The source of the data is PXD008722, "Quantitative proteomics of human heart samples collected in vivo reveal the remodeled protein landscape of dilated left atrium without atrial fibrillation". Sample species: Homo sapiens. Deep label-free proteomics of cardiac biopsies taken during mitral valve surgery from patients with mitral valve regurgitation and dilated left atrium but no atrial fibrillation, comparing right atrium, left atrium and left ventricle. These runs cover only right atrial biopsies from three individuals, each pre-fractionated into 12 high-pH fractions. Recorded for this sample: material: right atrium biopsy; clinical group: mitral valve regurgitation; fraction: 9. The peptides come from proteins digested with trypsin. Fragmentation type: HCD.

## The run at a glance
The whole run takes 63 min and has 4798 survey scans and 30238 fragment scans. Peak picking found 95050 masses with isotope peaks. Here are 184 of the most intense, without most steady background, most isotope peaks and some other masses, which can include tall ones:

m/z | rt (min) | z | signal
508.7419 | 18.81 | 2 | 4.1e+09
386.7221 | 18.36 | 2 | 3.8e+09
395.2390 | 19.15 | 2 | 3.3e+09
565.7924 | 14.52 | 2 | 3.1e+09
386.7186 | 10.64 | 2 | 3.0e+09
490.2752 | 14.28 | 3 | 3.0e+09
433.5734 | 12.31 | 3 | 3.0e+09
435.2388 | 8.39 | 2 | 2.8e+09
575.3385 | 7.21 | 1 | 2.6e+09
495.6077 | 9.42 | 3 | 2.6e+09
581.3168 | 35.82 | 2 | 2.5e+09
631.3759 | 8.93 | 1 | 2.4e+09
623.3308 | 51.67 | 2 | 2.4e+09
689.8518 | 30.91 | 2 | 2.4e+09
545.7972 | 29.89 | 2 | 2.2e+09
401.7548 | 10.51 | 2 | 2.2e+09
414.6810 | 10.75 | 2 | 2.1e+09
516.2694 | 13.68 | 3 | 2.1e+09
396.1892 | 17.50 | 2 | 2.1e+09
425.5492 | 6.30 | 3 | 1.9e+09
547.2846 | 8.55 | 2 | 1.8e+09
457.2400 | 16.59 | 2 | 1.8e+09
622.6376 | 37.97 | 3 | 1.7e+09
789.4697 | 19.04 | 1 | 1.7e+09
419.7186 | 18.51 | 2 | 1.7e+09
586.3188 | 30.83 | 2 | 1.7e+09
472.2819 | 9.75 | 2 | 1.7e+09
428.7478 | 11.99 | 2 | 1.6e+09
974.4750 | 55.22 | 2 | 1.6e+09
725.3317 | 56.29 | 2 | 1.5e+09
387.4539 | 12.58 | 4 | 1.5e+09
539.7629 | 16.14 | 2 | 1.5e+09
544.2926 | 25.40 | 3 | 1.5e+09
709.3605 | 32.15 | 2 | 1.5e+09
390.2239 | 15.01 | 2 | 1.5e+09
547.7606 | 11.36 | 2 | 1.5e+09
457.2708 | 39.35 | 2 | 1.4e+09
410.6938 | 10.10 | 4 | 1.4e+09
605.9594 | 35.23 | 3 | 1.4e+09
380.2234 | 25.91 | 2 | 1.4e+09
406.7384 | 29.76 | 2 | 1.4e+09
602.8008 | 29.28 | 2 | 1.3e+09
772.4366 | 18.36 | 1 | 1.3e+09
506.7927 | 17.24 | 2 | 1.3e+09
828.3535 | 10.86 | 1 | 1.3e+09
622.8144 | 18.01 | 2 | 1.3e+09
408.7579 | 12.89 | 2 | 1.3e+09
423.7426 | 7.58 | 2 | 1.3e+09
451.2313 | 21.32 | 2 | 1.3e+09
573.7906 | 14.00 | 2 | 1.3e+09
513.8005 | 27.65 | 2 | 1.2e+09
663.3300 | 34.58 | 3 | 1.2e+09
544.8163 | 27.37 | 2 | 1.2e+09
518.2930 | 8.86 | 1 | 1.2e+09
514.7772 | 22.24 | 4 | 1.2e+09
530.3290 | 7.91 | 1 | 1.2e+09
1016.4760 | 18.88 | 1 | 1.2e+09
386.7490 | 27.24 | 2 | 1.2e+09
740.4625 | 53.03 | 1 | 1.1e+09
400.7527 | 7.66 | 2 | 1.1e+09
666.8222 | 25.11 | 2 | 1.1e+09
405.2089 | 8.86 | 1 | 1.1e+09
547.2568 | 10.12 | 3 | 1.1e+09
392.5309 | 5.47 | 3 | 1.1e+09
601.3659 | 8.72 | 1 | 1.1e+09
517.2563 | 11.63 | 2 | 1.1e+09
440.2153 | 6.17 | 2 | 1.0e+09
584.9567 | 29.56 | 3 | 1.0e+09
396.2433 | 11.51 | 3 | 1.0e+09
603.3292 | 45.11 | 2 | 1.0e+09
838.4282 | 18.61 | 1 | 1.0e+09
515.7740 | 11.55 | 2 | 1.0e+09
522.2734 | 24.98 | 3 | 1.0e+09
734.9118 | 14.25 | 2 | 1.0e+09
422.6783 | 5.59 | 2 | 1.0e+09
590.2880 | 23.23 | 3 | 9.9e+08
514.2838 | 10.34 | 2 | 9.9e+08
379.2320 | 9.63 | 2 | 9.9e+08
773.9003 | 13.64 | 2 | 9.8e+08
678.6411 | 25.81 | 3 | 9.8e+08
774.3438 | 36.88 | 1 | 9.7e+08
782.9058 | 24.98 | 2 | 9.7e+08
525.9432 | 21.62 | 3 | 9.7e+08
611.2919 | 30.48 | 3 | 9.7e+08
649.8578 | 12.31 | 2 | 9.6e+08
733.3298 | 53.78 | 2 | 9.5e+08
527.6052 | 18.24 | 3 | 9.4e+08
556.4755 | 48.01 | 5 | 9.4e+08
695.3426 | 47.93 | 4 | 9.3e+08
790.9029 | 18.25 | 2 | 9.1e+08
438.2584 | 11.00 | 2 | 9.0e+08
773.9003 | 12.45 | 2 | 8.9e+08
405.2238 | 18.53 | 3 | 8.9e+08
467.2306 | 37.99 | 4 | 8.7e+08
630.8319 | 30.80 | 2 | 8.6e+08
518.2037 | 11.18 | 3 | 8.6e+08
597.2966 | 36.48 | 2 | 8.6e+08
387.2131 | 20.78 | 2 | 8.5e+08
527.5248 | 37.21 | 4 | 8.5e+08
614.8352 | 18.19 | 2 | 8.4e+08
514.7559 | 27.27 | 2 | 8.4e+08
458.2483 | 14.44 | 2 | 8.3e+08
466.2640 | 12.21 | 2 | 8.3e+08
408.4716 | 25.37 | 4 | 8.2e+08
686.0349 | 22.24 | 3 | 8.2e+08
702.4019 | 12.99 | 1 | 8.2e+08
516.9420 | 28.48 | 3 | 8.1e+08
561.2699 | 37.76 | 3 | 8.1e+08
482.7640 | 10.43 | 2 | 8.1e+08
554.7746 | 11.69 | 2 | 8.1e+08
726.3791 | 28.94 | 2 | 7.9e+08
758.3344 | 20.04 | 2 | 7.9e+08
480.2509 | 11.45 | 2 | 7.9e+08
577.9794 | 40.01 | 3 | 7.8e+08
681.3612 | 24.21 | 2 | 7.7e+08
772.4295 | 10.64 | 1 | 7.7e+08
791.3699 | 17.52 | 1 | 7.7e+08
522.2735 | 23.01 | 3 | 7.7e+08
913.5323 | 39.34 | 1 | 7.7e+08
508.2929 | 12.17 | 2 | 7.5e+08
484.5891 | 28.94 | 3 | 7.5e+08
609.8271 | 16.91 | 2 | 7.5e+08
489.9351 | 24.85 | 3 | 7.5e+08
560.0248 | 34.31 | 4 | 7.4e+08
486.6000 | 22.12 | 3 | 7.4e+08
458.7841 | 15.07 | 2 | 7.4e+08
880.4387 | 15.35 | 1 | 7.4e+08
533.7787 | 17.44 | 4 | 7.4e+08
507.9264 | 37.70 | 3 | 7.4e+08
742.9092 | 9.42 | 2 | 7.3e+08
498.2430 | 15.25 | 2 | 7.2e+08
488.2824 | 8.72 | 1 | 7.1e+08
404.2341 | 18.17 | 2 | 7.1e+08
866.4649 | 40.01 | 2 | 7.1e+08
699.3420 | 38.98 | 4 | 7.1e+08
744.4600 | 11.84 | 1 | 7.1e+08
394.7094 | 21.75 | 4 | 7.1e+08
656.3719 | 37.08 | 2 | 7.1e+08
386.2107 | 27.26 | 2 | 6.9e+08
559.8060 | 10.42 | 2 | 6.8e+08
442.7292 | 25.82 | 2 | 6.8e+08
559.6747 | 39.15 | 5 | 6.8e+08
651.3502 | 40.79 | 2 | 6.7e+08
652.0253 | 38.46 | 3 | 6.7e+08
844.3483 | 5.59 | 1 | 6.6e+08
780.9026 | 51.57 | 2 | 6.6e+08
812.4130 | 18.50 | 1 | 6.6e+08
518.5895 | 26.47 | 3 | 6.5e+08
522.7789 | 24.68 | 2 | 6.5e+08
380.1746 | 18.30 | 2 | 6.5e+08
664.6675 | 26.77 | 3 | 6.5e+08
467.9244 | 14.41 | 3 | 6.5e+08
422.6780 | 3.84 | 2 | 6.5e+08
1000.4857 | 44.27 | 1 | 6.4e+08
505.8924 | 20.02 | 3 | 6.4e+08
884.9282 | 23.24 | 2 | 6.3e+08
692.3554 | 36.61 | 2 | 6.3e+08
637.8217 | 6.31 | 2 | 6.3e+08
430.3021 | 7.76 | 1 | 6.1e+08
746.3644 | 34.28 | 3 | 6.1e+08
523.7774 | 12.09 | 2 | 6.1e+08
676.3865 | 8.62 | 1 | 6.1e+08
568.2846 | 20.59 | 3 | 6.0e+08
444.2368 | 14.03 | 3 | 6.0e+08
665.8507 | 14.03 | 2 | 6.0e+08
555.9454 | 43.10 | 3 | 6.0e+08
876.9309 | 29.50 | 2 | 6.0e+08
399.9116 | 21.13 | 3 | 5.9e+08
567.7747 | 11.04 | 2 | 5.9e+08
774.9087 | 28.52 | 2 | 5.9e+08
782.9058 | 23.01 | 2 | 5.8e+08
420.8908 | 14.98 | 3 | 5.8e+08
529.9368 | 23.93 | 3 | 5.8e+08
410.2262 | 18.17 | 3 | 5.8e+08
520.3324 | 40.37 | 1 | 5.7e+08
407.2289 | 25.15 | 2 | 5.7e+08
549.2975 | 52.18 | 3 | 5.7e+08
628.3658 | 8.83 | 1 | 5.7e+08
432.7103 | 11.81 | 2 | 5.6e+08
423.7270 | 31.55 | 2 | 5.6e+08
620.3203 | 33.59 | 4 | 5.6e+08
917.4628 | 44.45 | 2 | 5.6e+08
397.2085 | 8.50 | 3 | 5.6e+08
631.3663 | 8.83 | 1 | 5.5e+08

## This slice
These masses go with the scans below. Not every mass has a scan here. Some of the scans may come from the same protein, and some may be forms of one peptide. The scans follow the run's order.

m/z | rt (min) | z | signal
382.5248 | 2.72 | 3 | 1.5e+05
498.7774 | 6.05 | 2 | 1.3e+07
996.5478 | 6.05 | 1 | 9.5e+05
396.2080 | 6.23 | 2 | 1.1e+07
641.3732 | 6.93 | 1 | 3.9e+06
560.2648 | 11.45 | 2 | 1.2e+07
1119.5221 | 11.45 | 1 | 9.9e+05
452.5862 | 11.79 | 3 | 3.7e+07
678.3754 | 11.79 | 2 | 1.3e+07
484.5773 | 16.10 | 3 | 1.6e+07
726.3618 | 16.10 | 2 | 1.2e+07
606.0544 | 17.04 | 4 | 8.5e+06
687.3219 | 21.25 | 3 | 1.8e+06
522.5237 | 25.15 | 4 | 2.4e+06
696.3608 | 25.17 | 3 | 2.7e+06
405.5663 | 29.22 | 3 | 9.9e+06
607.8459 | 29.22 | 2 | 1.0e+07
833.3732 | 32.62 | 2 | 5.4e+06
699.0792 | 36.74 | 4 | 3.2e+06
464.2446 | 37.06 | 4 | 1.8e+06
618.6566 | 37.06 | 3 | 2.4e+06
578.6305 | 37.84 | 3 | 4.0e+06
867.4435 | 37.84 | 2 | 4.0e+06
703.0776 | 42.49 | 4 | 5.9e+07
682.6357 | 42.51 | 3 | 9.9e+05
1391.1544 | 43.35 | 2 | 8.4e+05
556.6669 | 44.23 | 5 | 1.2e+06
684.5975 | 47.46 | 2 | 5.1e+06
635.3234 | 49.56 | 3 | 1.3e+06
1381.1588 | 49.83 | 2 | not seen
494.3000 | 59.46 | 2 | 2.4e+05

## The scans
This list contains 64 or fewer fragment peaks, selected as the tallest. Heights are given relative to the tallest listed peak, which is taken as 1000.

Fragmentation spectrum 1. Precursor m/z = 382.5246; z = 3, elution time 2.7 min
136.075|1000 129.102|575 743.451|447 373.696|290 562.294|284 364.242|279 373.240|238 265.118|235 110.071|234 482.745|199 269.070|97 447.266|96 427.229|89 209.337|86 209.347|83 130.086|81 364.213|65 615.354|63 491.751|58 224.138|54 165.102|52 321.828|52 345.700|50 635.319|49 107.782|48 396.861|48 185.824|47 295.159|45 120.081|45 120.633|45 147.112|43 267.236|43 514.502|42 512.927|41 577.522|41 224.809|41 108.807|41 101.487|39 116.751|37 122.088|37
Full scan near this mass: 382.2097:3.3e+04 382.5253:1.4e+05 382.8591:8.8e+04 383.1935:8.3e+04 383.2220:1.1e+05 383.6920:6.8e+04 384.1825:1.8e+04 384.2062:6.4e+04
Fragment assignments: 147.112 [y1], 447.266 [y4], 224.138 [y4^2], 562.294 [y5], 345.700 [y6^2], 427.229 [y7^2], 491.751 [y8^2], 129.102 [y1-18], 130.086 [y1-17], 482.745 [y8-18^2], 265.118 [a2], 136.075 [imm. Y]
Top candidate: YEYKDGSRK [99%]

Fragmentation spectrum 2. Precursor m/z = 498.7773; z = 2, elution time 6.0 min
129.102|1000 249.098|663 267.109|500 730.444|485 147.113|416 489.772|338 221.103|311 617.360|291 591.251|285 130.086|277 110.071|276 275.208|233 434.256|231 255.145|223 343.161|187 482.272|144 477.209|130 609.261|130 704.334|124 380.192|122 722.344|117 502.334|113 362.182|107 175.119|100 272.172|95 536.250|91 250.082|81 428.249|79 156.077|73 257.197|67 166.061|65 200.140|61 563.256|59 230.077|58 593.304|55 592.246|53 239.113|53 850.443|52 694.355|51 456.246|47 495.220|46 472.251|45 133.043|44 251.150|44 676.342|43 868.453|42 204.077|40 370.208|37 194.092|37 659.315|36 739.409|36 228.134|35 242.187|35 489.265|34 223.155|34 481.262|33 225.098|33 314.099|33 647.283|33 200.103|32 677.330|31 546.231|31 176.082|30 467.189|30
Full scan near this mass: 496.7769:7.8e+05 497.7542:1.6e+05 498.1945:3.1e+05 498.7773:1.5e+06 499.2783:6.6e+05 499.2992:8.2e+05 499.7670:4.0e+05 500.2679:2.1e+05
Fragment assignments: 147.113 [y1], 275.208 [y2], 502.334 [y4], 617.360 [y5], 730.444 [y6], 434.256 [y7^2], 267.109 [b2], 380.192 [b3], 495.220 [b4], 609.261 [b5], 722.344 [b6], 850.443 [b7], 129.102 [y1-18], 130.086 [y1-17], 257.197 [y2-18], 249.098 [b2-18], 362.182 [b3-18], 477.209 [b4-18], 591.251 [b5-18], 704.334 [b6-18], 239.113 [a2], 694.355 [a6], 489.772 [parent-18^2], 200.140 [int(NI-28)], 223.155 [int(HI-28)], 228.134 [int(NI)], 230.077 [int(DN)], 242.187 [int(IK)], 251.150 [int(HI)], 343.161 [int(IDN)], 456.246 [int(IDNI)], 110.071 [imm. H]
Top candidate: EHIDNIKK [99%]

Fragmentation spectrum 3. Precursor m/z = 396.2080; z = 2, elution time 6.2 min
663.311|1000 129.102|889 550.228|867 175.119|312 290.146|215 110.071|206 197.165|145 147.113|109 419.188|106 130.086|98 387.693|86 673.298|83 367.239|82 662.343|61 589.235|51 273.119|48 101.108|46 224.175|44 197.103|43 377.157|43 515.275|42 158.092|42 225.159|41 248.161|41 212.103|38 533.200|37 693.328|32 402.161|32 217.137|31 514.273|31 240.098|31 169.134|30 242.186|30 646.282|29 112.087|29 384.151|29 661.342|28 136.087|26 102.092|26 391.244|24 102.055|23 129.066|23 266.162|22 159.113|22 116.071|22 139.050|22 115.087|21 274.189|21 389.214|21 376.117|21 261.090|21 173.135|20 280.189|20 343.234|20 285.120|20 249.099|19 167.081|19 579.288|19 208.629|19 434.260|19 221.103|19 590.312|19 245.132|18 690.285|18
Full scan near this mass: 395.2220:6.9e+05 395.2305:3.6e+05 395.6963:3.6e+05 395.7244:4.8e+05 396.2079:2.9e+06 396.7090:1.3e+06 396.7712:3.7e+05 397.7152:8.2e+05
Fragment assignments: none made
Top candidate: unassigned

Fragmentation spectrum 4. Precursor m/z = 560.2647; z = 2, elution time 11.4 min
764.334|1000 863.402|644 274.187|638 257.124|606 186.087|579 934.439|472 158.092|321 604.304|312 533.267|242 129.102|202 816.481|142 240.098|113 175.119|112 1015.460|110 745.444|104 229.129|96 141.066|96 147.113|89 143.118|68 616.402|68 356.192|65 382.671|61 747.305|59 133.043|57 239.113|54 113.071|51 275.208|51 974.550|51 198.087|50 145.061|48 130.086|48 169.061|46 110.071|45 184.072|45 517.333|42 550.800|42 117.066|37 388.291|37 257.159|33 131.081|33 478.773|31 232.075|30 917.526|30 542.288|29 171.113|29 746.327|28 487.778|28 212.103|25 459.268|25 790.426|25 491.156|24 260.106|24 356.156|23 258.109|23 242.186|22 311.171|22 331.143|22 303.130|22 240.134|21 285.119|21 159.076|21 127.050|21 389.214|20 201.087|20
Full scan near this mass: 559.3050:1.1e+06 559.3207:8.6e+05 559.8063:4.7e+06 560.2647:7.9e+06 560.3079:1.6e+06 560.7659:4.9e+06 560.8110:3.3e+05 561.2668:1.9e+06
Fragment assignments: 175.119 [y1], 274.187 [y2], 389.214 [y3], 533.267 [y5], 604.304 [y6], 764.334 [y7], 382.671 [y7^2], 863.402 [y8], 934.439 [y9], 186.087 [b2], 257.124 [b3], 356.192 [b4], 257.159 [y2-17], 746.327 [y7-18], 747.305 [y7-17], 169.061 [b2-17], 239.113 [b3-18], 240.098 [b3-17], 158.092 [a2], 229.129 [a3], 143.118 [int(AV-28)], 171.113 [int(AV)], 232.075 [int(C(+57.02)A)], 260.106 [int(VC(+57.02))], 331.143 [int(AVC(+57.02))], 133.043 [imm. C(cam)]
Top candidate: NAAVC(+57.02)AGSDVR [99%]
Probably co-isolated: GSGTAEVELKK (2+), giving 145.061 [b2], 147.113 [y1], 275.208 [y2], 303.130 [b4], 388.291 [y3], 517.333 [y4], 616.402 [y5], 745.444 [y6], 816.481 [y7], 917.526 [y8], 974.550 [y9]

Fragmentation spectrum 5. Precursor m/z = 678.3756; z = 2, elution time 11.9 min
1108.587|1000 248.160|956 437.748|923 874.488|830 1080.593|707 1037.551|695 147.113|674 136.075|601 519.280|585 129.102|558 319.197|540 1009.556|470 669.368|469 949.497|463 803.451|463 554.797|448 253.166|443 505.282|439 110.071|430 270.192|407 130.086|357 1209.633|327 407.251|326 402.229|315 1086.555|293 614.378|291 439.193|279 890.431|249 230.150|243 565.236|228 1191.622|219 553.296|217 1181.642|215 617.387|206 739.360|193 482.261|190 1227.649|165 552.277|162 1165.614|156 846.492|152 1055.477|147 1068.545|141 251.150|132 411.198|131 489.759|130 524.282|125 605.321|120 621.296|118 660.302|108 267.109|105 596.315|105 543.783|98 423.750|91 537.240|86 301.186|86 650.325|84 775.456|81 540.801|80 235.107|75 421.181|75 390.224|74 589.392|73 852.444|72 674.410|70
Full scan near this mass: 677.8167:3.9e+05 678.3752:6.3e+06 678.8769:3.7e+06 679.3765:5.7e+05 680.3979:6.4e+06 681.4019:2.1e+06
Fragment assignments: 147.113 [y1], 248.160 [y2], 319.197 [y3], 482.261 [y4], 553.296 [y5], 739.360 [y7], 852.444 [y8], 949.497 [y9], 1086.555 [y10], 543.783 [y10^2], 270.192 [b2], 407.251 [b3], 617.387 [b5], 674.410 [b6], 803.451 [b7], 402.229 [b7^2], 874.488 [b8], 437.748 [b8^2], 1037.551 [b9], 519.280 [b9^2], 1108.587 [b10], 554.797 [b10^2], 1209.633 [b11], 605.321 [b11^2], 129.102 [y1-18], 130.086 [y1-17], 230.150 [y2-18], 301.186 [y3-18], 1068.545 [y10-18], 253.166 [b2-17], 390.224 [b3-17], 1191.622 [b11-18], 596.315 [b11-18^2], 589.392 [a5], 775.456 [a7], 846.492 [a8], 1009.556 [a9], 1080.593 [a10], 1181.642 [a11], 669.368 [parent-18^2], 235.107 [int(AY)], 110.071 [imm. H], 136.075 [imm. Y]
Top candidate: LRHPLGEAYATK [99%]

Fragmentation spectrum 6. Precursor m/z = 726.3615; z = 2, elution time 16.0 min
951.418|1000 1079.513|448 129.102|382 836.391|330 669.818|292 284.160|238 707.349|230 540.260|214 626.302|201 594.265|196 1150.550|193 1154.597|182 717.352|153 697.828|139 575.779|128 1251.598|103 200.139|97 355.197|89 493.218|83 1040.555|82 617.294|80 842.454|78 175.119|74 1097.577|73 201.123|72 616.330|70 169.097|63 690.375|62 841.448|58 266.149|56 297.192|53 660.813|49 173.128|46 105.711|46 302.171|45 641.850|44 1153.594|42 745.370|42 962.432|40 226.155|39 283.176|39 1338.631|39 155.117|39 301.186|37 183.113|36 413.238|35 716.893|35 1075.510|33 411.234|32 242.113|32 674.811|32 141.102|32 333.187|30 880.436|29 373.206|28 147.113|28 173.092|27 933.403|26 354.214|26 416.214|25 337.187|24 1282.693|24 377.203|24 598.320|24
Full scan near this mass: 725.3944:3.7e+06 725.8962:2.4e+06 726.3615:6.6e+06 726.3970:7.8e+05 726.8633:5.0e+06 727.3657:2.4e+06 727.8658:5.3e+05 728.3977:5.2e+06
Fragment assignments: 175.119 [y1], 333.187 [y3], 493.218 [y4], 594.265 [y5], 707.349 [y6], 836.391 [y7], 951.418 [y8], 1079.513 [y9], 540.260 [y9^2], 1150.550 [y10], 575.779 [y10^2], 1251.598 [y11], 626.302 [y11^2], 1338.631 [y12], 669.818 [y12^2], 201.123 [b2], 302.171 [b3], 373.206 [b4], 616.330 [b6], 745.370 [b7], 933.403 [y8-18], 617.294 [y11-18^2], 660.813 [y12-18^2], 183.113 [b2-18], 284.160 [b3-18], 355.197 [b4-18], 598.320 [b6-18], 173.128 [a2], 717.352 [parent-18^2], 173.092 [int(TA)], 200.139 [int(AK)], 283.176 [int(TAK-18)], 301.186 [int(TAK)], 416.214 [int(TAKD)]
Top candidate: LSTAKDELTC(+57.02)SAR [99%]

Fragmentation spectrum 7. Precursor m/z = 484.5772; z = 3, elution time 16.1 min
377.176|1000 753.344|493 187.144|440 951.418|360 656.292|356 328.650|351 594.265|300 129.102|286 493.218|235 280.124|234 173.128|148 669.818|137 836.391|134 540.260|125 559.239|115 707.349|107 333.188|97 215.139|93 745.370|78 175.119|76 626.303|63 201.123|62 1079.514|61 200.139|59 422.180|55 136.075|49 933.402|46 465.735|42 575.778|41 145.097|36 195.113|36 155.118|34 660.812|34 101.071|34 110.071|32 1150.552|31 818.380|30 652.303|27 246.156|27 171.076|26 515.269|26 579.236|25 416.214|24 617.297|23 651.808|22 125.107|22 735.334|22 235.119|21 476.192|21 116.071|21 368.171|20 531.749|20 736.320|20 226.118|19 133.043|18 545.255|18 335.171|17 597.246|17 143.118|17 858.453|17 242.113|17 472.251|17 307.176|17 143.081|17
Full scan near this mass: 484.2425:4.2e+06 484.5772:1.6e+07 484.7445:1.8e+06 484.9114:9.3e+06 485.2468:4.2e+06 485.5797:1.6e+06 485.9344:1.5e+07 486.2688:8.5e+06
Same neutral mass as scan 6, in a different charge state and at about the same time. Shared peaks include scan 6's y7, y8, y9, y9^2, y10, y10^2, y11^2 and y12^2.
Fragment assignments: 175.119 [y1], 246.156 [y2], 333.188 [y3], 493.218 [y4], 594.265 [y5], 707.349 [y6], 836.391 [y7], 951.418 [y8], 1079.514 [y9], 540.260 [y9^2], 1150.552 [y10], 575.778 [y10^2], 626.303 [y11^2], 669.818 [y12^2], 201.123 [b2], 745.370 [b7], 858.453 [b8], 476.192 [y4-17], 818.380 [y7-18], 933.402 [y8-18], 531.749 [y9-17^2], 617.297 [y11-18^2], 660.812 [y12-18^2], 173.128 [a2], 416.214 [int(TAKD)], 133.043 [imm. C(cam)]
Top candidate: LSTAKDELTC(+57.02)SAR [99%]

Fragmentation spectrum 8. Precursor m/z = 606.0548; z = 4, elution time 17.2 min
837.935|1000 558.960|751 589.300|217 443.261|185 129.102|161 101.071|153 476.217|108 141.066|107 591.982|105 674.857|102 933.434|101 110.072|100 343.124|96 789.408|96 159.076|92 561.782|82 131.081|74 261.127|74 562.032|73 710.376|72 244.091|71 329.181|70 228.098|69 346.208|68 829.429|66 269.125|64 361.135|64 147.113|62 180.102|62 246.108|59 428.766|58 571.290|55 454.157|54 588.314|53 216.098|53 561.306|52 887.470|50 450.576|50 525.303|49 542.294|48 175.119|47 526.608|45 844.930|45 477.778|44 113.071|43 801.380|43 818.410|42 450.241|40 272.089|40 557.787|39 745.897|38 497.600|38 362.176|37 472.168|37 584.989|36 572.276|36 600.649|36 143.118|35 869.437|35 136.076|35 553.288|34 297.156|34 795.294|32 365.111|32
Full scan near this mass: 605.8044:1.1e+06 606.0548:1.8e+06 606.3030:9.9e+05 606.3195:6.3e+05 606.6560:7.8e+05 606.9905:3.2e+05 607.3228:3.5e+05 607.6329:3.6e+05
Fragment assignments: 175.119 [y1], 477.778 [y9^2], 542.294 [y10^2], 674.857 [y12^2], 450.241 [y12^3], 710.376 [y13^2], 745.897 [y14^2], 497.600 [y14^3], 789.408 [y15^2], 526.608 [y15^3], 837.935 [y16^2], 558.960 [y16^3], 887.470 [y17^2], 591.982 [y17^3], 159.076 [b2], 829.429 [y16-17^2], 141.066 [b2-18], 269.125 [b3-18], 472.168 [b5-17], 131.081 [a2], 216.098 [int(QD-28)], 228.098 [int(SSA-18)], 244.091 [int(QD)], 246.108 [int(SSA)], 361.135 [int(DSSA)], 101.071 [imm. Q], 110.072 [imm. H], 450.576 [y12^3 isotope]
Top candidate: GTQDSSAVPSAAHQEAPVTSRPAR picked at isotope +1 [90%]

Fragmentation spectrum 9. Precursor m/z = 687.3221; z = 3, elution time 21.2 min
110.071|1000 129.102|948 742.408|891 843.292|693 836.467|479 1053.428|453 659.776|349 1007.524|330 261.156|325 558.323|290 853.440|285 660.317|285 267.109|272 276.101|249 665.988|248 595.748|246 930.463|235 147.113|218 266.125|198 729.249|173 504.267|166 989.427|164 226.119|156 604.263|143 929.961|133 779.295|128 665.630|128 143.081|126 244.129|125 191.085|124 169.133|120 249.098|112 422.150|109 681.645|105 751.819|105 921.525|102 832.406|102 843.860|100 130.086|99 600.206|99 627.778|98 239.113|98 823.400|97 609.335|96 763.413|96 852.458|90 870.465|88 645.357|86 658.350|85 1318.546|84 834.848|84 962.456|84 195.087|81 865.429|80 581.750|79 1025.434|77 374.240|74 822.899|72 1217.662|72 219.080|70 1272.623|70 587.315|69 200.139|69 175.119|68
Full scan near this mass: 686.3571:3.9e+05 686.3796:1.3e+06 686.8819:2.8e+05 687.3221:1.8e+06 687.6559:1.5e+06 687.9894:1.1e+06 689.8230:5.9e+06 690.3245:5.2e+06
Fragment assignments: 147.113 [y1], 261.156 [y2], 374.240 [y3], 558.323 [y5], 645.357 [y6], 742.408 [y7], 870.465 [y8], 1007.524 [y9], 504.267 [y9^2], 1217.662 [y11], 609.335 [y11^2], 267.109 [b2], 600.206 [b5], 729.249 [b6], 843.292 [b7], 422.150 [b7^2], 1053.428 [b9], 595.748 [b10^2], 1318.546 [b11], 659.776 [b11^2], 751.819 [b13^2], 843.860 [b15^2], 129.102 [y1-18], 130.086 [y1-17], 244.129 [y2-17], 852.458 [y8-18], 853.440 [y8-17], 249.098 [b2-18], 779.295 [b7-64], 989.427 [b9-64], 834.848 [b15-18^2], 239.113 [a2], 1025.434 [a9], 665.988 [parent-64^3], 681.645 [parent-17^3], 226.119 [int(QP)], 266.125 [int(HQ)], 110.071 [imm. H]
Top candidate: HEM(+15.99)DAENPLHQPSPSLNK [99%]

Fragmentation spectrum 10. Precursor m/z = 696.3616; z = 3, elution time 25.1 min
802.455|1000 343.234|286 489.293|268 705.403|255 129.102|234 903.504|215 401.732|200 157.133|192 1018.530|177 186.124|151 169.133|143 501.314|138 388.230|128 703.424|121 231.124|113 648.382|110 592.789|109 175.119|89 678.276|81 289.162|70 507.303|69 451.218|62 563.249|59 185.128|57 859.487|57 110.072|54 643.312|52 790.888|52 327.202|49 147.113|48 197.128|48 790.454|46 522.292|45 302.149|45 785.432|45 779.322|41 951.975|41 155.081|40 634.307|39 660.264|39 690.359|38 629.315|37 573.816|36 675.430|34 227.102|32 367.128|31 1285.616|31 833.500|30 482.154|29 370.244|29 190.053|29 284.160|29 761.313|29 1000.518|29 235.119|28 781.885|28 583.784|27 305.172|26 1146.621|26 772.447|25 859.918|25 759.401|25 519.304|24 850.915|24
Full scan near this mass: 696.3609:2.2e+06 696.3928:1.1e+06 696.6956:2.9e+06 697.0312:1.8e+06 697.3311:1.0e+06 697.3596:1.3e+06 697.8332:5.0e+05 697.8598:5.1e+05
Fragment assignments: 175.119 [y1], 289.162 [y2], 388.230 [y3], 501.314 [y4], 648.382 [y5], 705.403 [y6], 802.455 [y7], 401.732 [y7^2], 903.504 [y8], 1018.530 [y9], 1146.621 [y10], 573.816 [y10^2], 790.888 [y14^2], 951.975 [y17^2], 185.128 [b2], 370.244 [b4], 507.303 [b5], 703.424 [b7], 790.454 [b8], 592.789 [b11^2], 1285.616 [b12], 643.312 [b12^2], 785.432 [y7-17], 1000.518 [y9-18], 781.885 [y14-18^2], 489.293 [b5-18], 772.447 [b8-18], 583.784 [b11-18^2], 634.307 [b12-18^2], 157.133 [a2], 675.430 [a7], 690.359 [parent-18^3], 155.081 [int(PG)], 169.133 [int(PV-28)], 186.124 [int(GK)], 197.128 [int(PV)], 235.119 [int(HP)], 284.160 [int(PVS)], 302.149 [int(PGF)], 327.202 [int(IVN)], 367.128 [int(SC(+47.98)K)], 482.154 [int(SC(+47.98)KD)], 563.249 [int(PVSC(+47.98)K)], 678.276 [int(PVSC(+47.98)KD)], 110.072 [imm. H]
Top candidate: ALGKHPVSC(+47.98)KDTPGFIVNR [90%]

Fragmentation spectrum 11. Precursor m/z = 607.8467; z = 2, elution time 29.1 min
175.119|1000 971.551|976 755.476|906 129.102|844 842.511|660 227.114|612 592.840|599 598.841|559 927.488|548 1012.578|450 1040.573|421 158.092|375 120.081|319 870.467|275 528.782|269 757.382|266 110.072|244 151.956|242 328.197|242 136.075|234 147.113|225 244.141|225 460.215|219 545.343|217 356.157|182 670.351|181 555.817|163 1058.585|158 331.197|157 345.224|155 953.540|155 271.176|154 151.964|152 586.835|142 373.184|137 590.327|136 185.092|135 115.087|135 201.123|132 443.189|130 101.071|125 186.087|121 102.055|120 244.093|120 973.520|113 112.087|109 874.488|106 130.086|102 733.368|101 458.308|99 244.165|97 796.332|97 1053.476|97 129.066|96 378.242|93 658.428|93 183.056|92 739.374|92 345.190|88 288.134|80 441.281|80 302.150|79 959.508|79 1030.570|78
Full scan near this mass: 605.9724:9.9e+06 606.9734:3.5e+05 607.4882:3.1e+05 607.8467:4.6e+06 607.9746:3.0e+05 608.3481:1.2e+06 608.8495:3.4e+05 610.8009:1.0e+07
Fragment assignments: 175.119 [y1], 345.224 [y3], 458.308 [y4], 545.343 [y5], 658.428 [y6], 755.476 [y7], 378.242 [y7^2], 842.511 [y8], 971.551 [y9], 244.141 [b2], 373.184 [b3], 460.215 [b4], 670.351 [b6], 757.382 [b7], 870.467 [b8], 927.488 [b9], 1040.573 [b10], 158.092 [y1-17], 271.176 [y2-17], 328.197 [y3-17], 441.281 [y4-17], 953.540 [y9-18], 555.817 [y10-17^2], 227.114 [b2-17], 356.157 [b3-17], 443.189 [b4-17], 739.374 [b7-18], 345.190 [a3], 1012.578 [a10], 598.841 [parent-18^2], 185.092 [int(SP)], 201.123 [int(LS)], 102.055 [imm. E], 112.087 [imm. R-17]
Top candidate: SRESPLSLGLR [99%]

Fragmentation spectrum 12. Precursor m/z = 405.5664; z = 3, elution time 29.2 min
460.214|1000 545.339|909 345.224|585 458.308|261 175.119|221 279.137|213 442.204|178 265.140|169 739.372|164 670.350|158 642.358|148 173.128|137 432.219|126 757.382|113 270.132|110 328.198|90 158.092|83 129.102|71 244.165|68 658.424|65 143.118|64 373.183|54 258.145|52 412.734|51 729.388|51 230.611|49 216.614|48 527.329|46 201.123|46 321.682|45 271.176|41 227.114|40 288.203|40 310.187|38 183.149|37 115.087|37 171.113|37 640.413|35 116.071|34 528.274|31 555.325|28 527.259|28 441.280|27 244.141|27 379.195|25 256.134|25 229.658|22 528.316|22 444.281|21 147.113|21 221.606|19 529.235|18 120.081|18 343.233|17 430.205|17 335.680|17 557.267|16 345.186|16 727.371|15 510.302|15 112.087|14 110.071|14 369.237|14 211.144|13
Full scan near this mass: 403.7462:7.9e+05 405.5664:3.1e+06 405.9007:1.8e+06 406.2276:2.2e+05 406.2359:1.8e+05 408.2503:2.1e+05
Same neutral mass as scan 11, at another charge and at about the same time. The peaks in common include scan 11's b4, b6, b7, y1, y3, y4, y5 and y6.
Fragment assignments: 175.119 [y1], 288.203 [y2], 345.224 [y3], 458.308 [y4], 229.658 [y4^2], 545.339 [y5], 658.424 [y6], 244.141 [b2], 373.183 [b3], 460.214 [b4], 230.611 [b4^2], 557.267 [b5], 279.137 [b5^2], 670.350 [b6], 335.680 [b6^2], 757.382 [b7], 379.195 [b7^2], 158.092 [y1-17], 271.176 [y2-17], 328.198 [y3-17], 441.280 [y4-17], 527.329 [y5-18], 528.316 [y5-17], 640.413 [y6-18], 369.237 [y7-18^2], 555.325 [y10-18^2], 227.114 [b2-17], 442.204 [b4-18], 221.606 [b4-18^2], 270.132 [b5-18^2], 739.372 [b7-18], 345.186 [a3], 432.219 [a4], 642.358 [a6], 729.388 [a7], 143.118 [int(LG-28)], 171.113 [int(LG)], 173.128 [int(LS-28)], 183.149 [int(PL-28)], 201.123 [int(LS)], 211.144 [int(PL)], 258.145 [int(SLG)], 112.087 [imm. R-17]
Top candidate: SRESPLSLGLR [99%]

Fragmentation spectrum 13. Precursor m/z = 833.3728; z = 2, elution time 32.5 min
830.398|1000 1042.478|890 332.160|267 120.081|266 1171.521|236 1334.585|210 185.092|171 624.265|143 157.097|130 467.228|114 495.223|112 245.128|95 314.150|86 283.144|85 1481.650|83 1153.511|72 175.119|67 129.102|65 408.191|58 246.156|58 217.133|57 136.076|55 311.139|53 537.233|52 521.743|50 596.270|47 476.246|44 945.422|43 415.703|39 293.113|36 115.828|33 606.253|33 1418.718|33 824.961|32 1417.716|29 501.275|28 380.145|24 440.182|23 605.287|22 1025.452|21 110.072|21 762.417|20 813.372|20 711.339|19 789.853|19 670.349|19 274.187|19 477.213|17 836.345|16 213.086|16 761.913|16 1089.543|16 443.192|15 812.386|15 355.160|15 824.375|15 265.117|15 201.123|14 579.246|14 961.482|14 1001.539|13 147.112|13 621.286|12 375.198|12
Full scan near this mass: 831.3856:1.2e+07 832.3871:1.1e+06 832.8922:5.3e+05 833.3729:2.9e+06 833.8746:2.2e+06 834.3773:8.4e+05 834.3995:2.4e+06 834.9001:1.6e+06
Fragment assignments: 175.119 [y1], 246.156 [y2], 375.198 [y3], 476.246 [y4], 605.287 [y5], 830.398 [y7], 415.703 [y7^2], 945.422 [y8], 1042.478 [y9], 521.743 [y9^2], 1171.521 [y10], 1334.585 [y11], 1481.650 [y12], 789.853 [y13^2], 185.092 [b2], 332.160 [b3], 495.223 [b4], 624.265 [b5], 836.345 [b7], 812.386 [y7-18], 813.372 [y7-17], 1025.452 [y9-17], 1153.511 [y10-18], 314.150 [b3-18], 477.213 [b4-18], 606.253 [b5-18], 157.097 [a2], 467.228 [a4], 596.270 [a5], 213.086 [int(PD)], 217.133 [int(PF-28)], 245.128 [int(PF)], 265.117 [int(YE-28)], 283.144 [int(FY-28)], 293.113 [int(YE)], 311.139 [int(FY)], 355.160 [int(PQE)], 408.191 [int(PFY)], 440.182 [int(FYE)], 537.233 [int(PFYE)], 120.081 [imm. F], 136.076 [imm. Y]
Top candidate: SPFYEPDPQETEAR [99%]

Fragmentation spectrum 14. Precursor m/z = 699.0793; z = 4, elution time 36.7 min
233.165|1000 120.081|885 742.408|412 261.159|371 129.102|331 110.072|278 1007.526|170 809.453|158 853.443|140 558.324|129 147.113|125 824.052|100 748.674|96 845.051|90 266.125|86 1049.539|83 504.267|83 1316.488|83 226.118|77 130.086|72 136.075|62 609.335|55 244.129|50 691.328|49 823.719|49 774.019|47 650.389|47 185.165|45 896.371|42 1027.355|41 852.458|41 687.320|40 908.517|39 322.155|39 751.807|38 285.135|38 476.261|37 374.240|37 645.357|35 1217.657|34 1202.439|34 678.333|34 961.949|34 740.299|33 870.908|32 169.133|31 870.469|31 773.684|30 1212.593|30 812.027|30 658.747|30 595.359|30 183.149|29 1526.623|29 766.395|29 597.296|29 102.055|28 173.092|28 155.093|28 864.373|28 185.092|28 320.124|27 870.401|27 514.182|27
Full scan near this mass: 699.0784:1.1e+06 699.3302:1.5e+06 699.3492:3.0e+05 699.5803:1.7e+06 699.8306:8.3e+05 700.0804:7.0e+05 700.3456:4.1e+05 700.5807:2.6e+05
Compared with scan 9, this peptide measures about 733.34 Da heavier. Recurring here: scan 9's y5, y6, y7, y8, y9, y9^2, y11 and y11^2.
Fragment assignments: 147.113 [y1], 374.240 [y3], 558.324 [y5], 645.357 [y6], 742.408 [y7], 870.469 [y8], 1007.526 [y9], 504.267 [y9^2], 1217.657 [y11], 609.335 [y11^2], 766.395 [y14^2], 961.949 [y17^2], 687.320 [y18^3], 773.684 [y20^3], 812.027 [y21^3], 261.159 [b2], 845.051 [b22^3], 129.102 [y1-18], 130.086 [y1-17], 244.129 [y2-17], 852.458 [y8-18], 853.443 [y8-17], 233.165 [a2], 185.092 [int(PS)], 226.118 [int(QP)], 266.125 [int(HQ)], 476.261 [int(PLHQ)], 102.055 [imm. E], 110.072 [imm. H], 120.081 [imm. F], 774.019 [y20^3 isotope]
Top candidate: FIVDGW(+15.99)HEM(+15.99)DAENPLHQPSPSLNK [65%]

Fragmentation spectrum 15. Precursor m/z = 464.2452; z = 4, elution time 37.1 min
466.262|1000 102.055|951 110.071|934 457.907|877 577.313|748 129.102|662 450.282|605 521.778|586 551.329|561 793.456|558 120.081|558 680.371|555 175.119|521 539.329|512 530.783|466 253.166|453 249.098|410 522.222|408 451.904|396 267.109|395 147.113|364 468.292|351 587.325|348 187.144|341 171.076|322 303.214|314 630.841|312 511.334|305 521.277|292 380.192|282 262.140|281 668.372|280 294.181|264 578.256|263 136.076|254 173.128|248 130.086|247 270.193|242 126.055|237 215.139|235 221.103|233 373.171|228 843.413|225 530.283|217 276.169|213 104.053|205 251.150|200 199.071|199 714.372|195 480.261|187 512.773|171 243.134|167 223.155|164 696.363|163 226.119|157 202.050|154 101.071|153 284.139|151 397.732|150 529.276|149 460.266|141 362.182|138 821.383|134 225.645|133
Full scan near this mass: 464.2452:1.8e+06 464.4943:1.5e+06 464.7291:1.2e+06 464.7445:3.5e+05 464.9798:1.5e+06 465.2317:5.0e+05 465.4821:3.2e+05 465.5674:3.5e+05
Fragment assignments: 147.113 [y1], 294.181 [y2], 480.261 [y3], 577.313 [y4], 714.372 [y5], 843.413 [y6], 529.276 [y8^2], 270.193 [b2], 468.292 [b4], 539.329 [b5], 668.372 [b6], 129.102 [y1-18], 130.086 [y1-17], 276.169 [y2-18], 253.166 [b2-17], 175.119 [b3-18^2], 450.282 [b4-18], 225.645 [b4-18^2], 511.334 [a5], 362.182 [int(LEH-18)], 380.192 [int(LEH)], 102.055 [imm. E], 110.071 [imm. H], 120.081 [imm. F]
Top candidate: LRPTAEETLEHPWFK [99%]

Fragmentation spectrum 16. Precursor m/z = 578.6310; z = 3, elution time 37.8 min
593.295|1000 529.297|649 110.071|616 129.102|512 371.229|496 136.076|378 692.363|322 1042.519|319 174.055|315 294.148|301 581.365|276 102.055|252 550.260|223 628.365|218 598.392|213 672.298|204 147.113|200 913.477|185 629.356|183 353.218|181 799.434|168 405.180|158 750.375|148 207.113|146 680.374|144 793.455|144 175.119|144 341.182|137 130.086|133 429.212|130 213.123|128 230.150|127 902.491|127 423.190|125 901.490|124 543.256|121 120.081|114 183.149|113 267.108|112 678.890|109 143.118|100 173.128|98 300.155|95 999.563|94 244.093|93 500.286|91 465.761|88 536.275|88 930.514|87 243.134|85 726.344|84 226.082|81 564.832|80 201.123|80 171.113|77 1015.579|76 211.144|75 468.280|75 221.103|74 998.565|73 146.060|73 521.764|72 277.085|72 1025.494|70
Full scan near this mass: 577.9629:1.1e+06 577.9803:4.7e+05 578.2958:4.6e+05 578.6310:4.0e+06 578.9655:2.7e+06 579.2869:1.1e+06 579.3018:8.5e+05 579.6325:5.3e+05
Fragment assignments: 147.113 [y1], 294.148 [y2], 423.190 [y3], 536.275 [y4], 593.295 [y5], 692.363 [y6], 371.229 [b3], 468.280 [b4], 581.365 [b5], 799.434 [b6], 913.477 [b7], 1042.519 [b8], 521.764 [b8^2], 129.102 [y1-18], 130.086 [y1-17], 230.150 [y2-64], 405.180 [y3-18], 529.297 [y5-64], 628.365 [y6-64], 353.218 [b3-18], 1025.494 [b8-17], 300.155 [int(GLE)], 429.212 [int(PIW(+31.99))], 543.256 [int(PIW(+31.99)N)], 672.298 [int(PIW(+31.99)NE)], 102.055 [imm. E]
Top candidate: KLEPIW(+31.99)NEVGLEM(+15.99)K [90%]

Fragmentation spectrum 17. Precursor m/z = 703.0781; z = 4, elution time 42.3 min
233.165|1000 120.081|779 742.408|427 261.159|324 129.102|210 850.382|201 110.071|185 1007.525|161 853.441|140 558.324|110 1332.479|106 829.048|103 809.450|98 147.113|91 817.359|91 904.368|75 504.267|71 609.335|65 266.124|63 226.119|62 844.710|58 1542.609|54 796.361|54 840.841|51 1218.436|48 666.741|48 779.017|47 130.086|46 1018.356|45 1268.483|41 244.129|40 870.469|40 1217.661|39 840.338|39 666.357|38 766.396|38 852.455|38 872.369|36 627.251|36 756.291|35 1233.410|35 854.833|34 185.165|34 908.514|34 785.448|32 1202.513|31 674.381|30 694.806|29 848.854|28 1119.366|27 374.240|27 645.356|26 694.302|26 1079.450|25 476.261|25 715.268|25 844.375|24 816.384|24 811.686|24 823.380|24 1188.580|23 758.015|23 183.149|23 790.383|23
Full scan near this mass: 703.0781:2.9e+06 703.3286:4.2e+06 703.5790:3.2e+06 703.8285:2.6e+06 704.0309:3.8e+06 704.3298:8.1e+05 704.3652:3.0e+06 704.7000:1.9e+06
Compared with scan 9, this peptide measures about 749.34 Da heavier. Shared peaks include that scan's y5, y6, y7, y8, y9, y9^2, y11 and y11^2.
Fragment assignments: 147.113 [y1], 374.240 [y3], 558.324 [y5], 645.356 [y6], 742.408 [y7], 870.469 [y8], 1007.525 [y9], 504.267 [y9^2], 1217.661 [y11], 609.335 [y11^2], 666.357 [y12^2], 766.396 [y14^2], 779.017 [y20^3], 817.359 [y21^3], 261.159 [b2], 850.382 [b22^3], 129.102 [y1-18], 130.086 [y1-17], 244.129 [y2-17], 852.455 [y8-18], 853.441 [y8-17], 233.165 [a2], 226.119 [int(QP)], 266.124 [int(HQ)], 476.261 [int(PLHQ)], 110.071 [imm. H], 120.081 [imm. F]
Top candidate: FIVDGW(+31.99)HEM(+15.99)DAENPLHQPSPSLNK [75%]

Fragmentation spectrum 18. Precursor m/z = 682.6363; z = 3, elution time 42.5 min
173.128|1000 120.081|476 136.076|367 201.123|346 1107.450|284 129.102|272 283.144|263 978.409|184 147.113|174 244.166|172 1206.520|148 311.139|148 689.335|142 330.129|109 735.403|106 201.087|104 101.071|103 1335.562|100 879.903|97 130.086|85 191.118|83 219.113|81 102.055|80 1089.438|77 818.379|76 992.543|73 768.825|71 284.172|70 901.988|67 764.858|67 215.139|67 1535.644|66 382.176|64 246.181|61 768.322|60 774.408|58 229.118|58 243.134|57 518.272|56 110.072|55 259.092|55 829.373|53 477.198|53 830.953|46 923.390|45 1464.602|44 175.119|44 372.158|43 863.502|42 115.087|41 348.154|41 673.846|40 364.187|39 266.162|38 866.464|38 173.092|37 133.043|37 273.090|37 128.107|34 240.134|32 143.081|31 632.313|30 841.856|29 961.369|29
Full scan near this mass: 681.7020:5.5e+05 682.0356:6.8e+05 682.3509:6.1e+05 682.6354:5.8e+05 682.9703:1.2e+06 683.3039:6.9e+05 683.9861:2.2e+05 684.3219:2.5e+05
Fragment assignments: 147.113 [y1], 284.172 [y2], 518.272 [y4], 632.313 [y5], 689.335 [y6], 818.379 [y7], 978.409 [y8], 1107.450 [y9], 1206.520 [y10], 1335.562 [y11], 1464.602 [y12], 1535.644 [y13], 768.322 [y13^2], 841.856 [y14^2], 923.390 [y15^2], 201.123 [b2], 364.187 [b3], 129.102 [y1-18], 130.086 [y1-17], 266.162 [y2-18], 1089.438 [y9-18], 173.128 [a2], 173.092 [int(AE-28)], 191.118 [int(FA-28)], 201.087 [int(AE)], 219.113 [int(FA)], 229.118 [int(EV)], 259.092 [int(EE)], 283.144 [int(YF-28)], 311.139 [int(YF)], 330.129 [int(AEE)], 348.154 [int(FAE)], 382.176 [int(YFA)], 477.198 [int(FAEE)], 102.055 [imm. E], 110.072 [imm. H], 120.081 [imm. F], 133.043 [imm. C(cam)], 136.076 [imm. Y], 768.825 [y13^2 isotope]
Top candidate: TVYFAEEVQ(+0.98)C(+57.02)EGNSFHK [99%]

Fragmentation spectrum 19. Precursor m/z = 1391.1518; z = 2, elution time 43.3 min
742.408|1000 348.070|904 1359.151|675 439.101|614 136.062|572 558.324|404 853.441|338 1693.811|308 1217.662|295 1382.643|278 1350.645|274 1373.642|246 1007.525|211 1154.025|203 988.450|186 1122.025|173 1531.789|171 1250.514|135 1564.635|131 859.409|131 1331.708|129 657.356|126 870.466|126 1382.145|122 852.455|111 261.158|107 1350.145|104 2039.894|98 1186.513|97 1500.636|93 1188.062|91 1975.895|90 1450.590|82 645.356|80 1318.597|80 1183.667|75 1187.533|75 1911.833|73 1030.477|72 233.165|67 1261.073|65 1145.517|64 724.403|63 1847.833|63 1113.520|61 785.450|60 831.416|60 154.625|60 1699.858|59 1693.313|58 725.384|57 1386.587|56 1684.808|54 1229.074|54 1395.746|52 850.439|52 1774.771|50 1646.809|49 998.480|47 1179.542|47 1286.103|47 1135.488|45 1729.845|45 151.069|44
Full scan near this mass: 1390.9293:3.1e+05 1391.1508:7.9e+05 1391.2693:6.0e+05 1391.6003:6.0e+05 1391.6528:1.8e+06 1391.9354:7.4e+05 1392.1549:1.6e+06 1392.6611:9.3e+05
Relative to scan 9, this peptide measures about 721.34 Da heavier. Recurring here: that scan's y5, y6, y7, y8, y9 and y11. Moved by the same mass: scan 9's b2 to 988.450 (b8 here), b6 to 1450.590 (b12 here), b7 to 1564.635 (b13 here), b9 to 1774.771 (b15 here), b11 to 2039.894 (b17 here).
Fragment assignments: 558.324 [y5], 645.356 [y6], 742.408 [y7], 870.466 [y8], 1007.525 [y9], 1217.662 [y11], 1331.708 [y12], 1531.789 [y14], 1646.809 [y15], 1030.477 [y18^2], 1154.025 [y20^2], 261.158 [b2], 859.409 [b7], 988.450 [b8], 1135.488 [b9], 1250.514 [b10], 1450.590 [b12], 1564.635 [b13], 1774.771 [b15], 1911.833 [b16], 2039.894 [b17], 1261.073 [b22^2], 724.403 [y7-18], 725.384 [y7-17], 852.455 [y8-18], 853.441 [y8-17], 657.356 [y12-18^2], 1729.845 [y16-64], 998.480 [y18-64^2], 1122.025 [y20-64^2], 1145.517 [y20-17^2], 1186.513 [b10-64], 1386.587 [b12-64], 1500.636 [b13-64], 1847.833 [b16-64], 1975.895 [b17-64], 233.165 [a2], 831.416 [a7], 1359.151 [parent-64^2], 1382.145 [parent-18^2], 1382.643 [parent-17^2]
Top candidate: FIVDGW(+3.99)HEM(+15.99)DAENPLHQPSPSLNK [85%]

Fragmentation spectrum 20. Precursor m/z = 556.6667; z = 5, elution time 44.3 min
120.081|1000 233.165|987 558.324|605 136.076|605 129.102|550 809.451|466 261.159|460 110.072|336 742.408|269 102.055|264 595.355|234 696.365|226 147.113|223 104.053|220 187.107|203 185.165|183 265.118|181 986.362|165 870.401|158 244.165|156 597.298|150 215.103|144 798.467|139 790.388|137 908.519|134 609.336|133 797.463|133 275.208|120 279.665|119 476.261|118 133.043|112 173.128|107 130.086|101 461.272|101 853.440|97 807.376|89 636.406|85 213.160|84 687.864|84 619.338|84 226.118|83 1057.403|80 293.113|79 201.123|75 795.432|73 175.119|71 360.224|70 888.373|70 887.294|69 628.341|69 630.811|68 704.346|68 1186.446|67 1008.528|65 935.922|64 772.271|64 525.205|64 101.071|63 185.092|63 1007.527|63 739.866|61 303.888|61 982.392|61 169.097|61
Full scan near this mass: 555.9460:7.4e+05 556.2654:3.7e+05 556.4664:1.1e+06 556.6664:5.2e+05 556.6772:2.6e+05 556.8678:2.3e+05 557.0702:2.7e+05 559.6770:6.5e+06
Fragment assignments: 147.113 [y1], 461.272 [y4], 558.324 [y5], 279.665 [y5^2], 742.408 [y7], 1007.527 [y9], 609.336 [y11^2], 261.159 [b2], 360.224 [b3], 129.102 [y1-18], 130.086 [y1-17], 853.440 [y8-17], 233.165 [a2], 173.128 [int(SL-28)], 185.092 [int(PS)], 185.165 [int(IV-28)], 187.107 [int(VD-28)], 201.123 [int(SL)], 213.160 [int(IV)], 215.103 [int(VD)], 226.118 [int(QP)], 476.261 [int(PLHQ)], 101.071 [imm. Q], 102.055 [imm. E], 104.053 [imm. M], 110.072 [imm. H], 120.081 [imm. F], 1008.528 [y9 isotope]
Top candidate: FIVDGWHEM(+15.99)DAENPLHQPSPSLNK picked at isotope +2 [60%]; alternatively FIVDGW(+15.99)HEMDAENPLHQPSPSLNK picked at isotope +2 [25%]

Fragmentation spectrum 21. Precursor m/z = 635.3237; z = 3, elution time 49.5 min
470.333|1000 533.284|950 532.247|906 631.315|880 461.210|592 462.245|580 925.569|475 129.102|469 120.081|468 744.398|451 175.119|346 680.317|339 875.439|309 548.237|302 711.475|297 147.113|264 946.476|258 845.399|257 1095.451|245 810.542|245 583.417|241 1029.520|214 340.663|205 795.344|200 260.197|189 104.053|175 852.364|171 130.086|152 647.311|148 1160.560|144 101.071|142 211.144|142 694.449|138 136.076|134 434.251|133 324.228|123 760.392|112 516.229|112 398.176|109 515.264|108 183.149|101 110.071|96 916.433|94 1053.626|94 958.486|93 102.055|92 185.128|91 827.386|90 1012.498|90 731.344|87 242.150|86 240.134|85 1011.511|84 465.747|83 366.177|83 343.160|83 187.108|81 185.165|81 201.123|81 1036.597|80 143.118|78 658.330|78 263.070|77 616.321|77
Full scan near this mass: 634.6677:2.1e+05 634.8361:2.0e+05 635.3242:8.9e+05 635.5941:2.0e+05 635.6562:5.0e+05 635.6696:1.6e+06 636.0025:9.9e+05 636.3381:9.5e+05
Fragment assignments: 175.119 [y1], 461.210 [y4], 532.247 [y5], 631.315 [y6], 744.398 [y7], 875.439 [y8], 946.476 [y9], 845.399 [b8], 958.486 [b9], 1029.520 [b10], 515.264 [b10^2], 1160.560 [b11], 240.134 [b2-17], 120.081 [b2-18^2], 827.386 [b8-18], 1011.511 [b10-18], 1012.498 [b10-17], 101.071 [a1], 242.150 [int(GIA)], 102.055 [imm. E], 104.053 [imm. M]
Top candidate: QKSELSDGIAMLVAGNDR [90%]

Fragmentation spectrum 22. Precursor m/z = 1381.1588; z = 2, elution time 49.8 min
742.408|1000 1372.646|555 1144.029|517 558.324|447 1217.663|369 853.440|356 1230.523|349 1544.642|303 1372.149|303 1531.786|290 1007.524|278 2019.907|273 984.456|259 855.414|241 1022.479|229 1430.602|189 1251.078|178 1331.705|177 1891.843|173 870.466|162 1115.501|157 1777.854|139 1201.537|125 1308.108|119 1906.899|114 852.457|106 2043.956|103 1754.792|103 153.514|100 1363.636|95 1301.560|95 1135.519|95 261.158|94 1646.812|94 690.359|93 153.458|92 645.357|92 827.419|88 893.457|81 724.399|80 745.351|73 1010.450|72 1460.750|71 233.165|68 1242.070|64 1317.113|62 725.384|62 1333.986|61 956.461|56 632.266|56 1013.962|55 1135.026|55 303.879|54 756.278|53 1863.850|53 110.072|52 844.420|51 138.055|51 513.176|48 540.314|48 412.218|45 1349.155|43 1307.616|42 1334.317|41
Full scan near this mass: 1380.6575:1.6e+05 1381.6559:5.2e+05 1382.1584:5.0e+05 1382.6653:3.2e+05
Against scan 19, this peptide measures about 19.99 Da lighter. Shared peaks include that scan's y6, y7, y8, y9, y11, y12, y14 and y15. Shifted by that mass: that scan's b9 to 1115.501, b10 to 1230.523, b12 to 1430.602, b13 to 1544.642, b15 to 1754.792.
Fragment assignments: 558.324 [y5], 645.357 [y6], 742.408 [y7], 870.466 [y8], 1007.524 [y9], 1217.663 [y11], 1331.705 [y12], 1460.750 [y13], 1531.786 [y14], 1646.812 [y15], 1777.854 [y16], 1906.899 [y17], 2043.956 [y18], 1022.479 [y18^2], 1144.029 [y20^2], 1201.537 [y21^2], 1307.616 [y23^2], 261.158 [b2], 855.414 [b7], 984.456 [b8], 1115.501 [b9], 1230.523 [b10], 1301.560 [b11], 1430.602 [b12], 1544.642 [b13], 1754.792 [b15], 1891.843 [b16], 2019.907 [b17], 1010.450 [b17^2], 1251.078 [b22^2], 1308.108 [b23^2], 540.314 [y5-18], 724.399 [y7-18], 725.384 [y7-17], 852.457 [y8-18], 853.440 [y8-17], 1013.962 [y18-17^2], 1135.026 [y20-18^2], 1135.519 [y20-17^2], 1242.070 [b22-18^2], 233.165 [a2], 827.419 [a7], 956.461 [a8], 1863.850 [a16], 1372.149 [parent-18^2], 1372.646 [parent-17^2], 412.218 [int(PSLN)], 513.176 [int(HEMD)], 110.072 [imm. H]
Top candidate: FIVDGWHEMDAENPLHQPSPSLNK [99%]

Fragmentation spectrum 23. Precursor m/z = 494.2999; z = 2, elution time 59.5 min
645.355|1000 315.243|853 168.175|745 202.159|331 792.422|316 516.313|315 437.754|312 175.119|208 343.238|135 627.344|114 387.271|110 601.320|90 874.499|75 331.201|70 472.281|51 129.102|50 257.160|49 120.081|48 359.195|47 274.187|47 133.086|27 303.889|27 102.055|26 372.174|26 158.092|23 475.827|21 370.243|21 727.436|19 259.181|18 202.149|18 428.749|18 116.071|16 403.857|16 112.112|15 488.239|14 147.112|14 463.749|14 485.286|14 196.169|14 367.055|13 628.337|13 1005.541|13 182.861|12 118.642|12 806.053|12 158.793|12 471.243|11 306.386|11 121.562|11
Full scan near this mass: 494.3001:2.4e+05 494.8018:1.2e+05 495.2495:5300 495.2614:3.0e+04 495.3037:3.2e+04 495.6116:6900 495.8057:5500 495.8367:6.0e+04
Fragment assignments: none made
Top candidate: none found

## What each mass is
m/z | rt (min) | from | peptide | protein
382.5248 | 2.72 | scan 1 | YEYKDGSRK | PSMF1
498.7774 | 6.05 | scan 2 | EHIDNIKK | CAVIN4
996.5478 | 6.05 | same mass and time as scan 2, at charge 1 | EHIDNIKK | CAVIN4
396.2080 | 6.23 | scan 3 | unknown | -
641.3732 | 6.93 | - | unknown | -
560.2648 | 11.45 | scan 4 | NAAVC(+57.02)AGSDVR | SPEG
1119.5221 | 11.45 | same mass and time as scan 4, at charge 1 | NAAVC(+57.02)AGSDVR | SPEG
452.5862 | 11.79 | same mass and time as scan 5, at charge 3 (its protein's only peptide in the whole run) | LRHPLGEAYATK | HDHD3 (rests on one peptide)
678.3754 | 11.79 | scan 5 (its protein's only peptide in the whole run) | LRHPLGEAYATK | HDHD3 (rests on one peptide)
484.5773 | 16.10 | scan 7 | LSTAKDELTC(+57.02)SAR | SPEG
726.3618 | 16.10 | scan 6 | LSTAKDELTC(+57.02)SAR | SPEG
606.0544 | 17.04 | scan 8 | GTQDSSAVPSAAHQEAPVTSRPAR picked at isotope +1 | SPEG
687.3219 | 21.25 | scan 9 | HEM(+15.99)DAENPLHQPSPSLNK | HADH
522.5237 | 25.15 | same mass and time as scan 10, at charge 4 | ALGKHPVSC(+47.98)KDTPGFIVNR | HADH
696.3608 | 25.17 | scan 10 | ALGKHPVSC(+47.98)KDTPGFIVNR | HADH
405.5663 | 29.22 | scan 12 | SRESPLSLGLR | SPEG
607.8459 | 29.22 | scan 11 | SRESPLSLGLR | SPEG
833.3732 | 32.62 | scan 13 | SPFYEPDPQETEAR | SPEG
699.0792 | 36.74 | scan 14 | FIVDGW(+15.99)HEM(+15.99)DAENPLHQPSPSLNK (uncertain) | HADH, if the peptide is right
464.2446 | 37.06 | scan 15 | LRPTAEETLEHPWFK | SPEG
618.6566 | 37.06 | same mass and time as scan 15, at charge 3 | LRPTAEETLEHPWFK | SPEG
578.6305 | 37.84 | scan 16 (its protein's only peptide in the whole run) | KLEPIW(+31.99)NEVGLEM(+15.99)K | TMX3 (rests on one peptide)
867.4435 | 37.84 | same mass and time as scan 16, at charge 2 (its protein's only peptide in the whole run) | KLEPIW(+31.99)NEVGLEM(+15.99)K | TMX3 (rests on one peptide)
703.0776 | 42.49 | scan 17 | FIVDGW(+31.99)HEM(+15.99)DAENPLHQPSPSLNK (uncertain) | HADH, if the peptide is right
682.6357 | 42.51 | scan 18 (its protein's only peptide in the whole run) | TVYFAEEVQ(+0.98)C(+57.02)EGNSFHK | CSRP1 (rests on one peptide)
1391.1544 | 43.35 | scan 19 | FIVDGW(+3.99)HEM(+15.99)DAENPLHQPSPSLNK | HADH
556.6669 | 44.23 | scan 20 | FIVDGWHEM(+15.99)DAENPLHQPSPSLNK picked at isotope +2 (site uncertain) | HADH
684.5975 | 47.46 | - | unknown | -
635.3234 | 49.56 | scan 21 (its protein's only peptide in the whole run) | QKSELSDGIAMLVAGNDR | TRIM54 (rests on one peptide)
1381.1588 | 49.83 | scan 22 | FIVDGWHEMDAENPLHQPSPSLNK | HADH
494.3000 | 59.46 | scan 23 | unknown | -

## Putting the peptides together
- Scans 4, 6, 7, 8, 11, 12, 13 and 15: 6 peptides of Striated muscle preferentially expressed protein kinase (SPEG, Q15772). These scans cover residues 51-61, 1043-1055, 1841-1855, 2340-2350, 2770-2793 and 3159-3172 of its 3267 residues.
- Scans 9, 10, 19, 20 and 22: 3 peptides of Hydroxyacyl-coenzyme A dehydrogenase, mitochondrial (HADH, Q16836). These scans cover residues 203-221 and 272-295 of its 314 residues. Scans 14 and 17 may belong here too.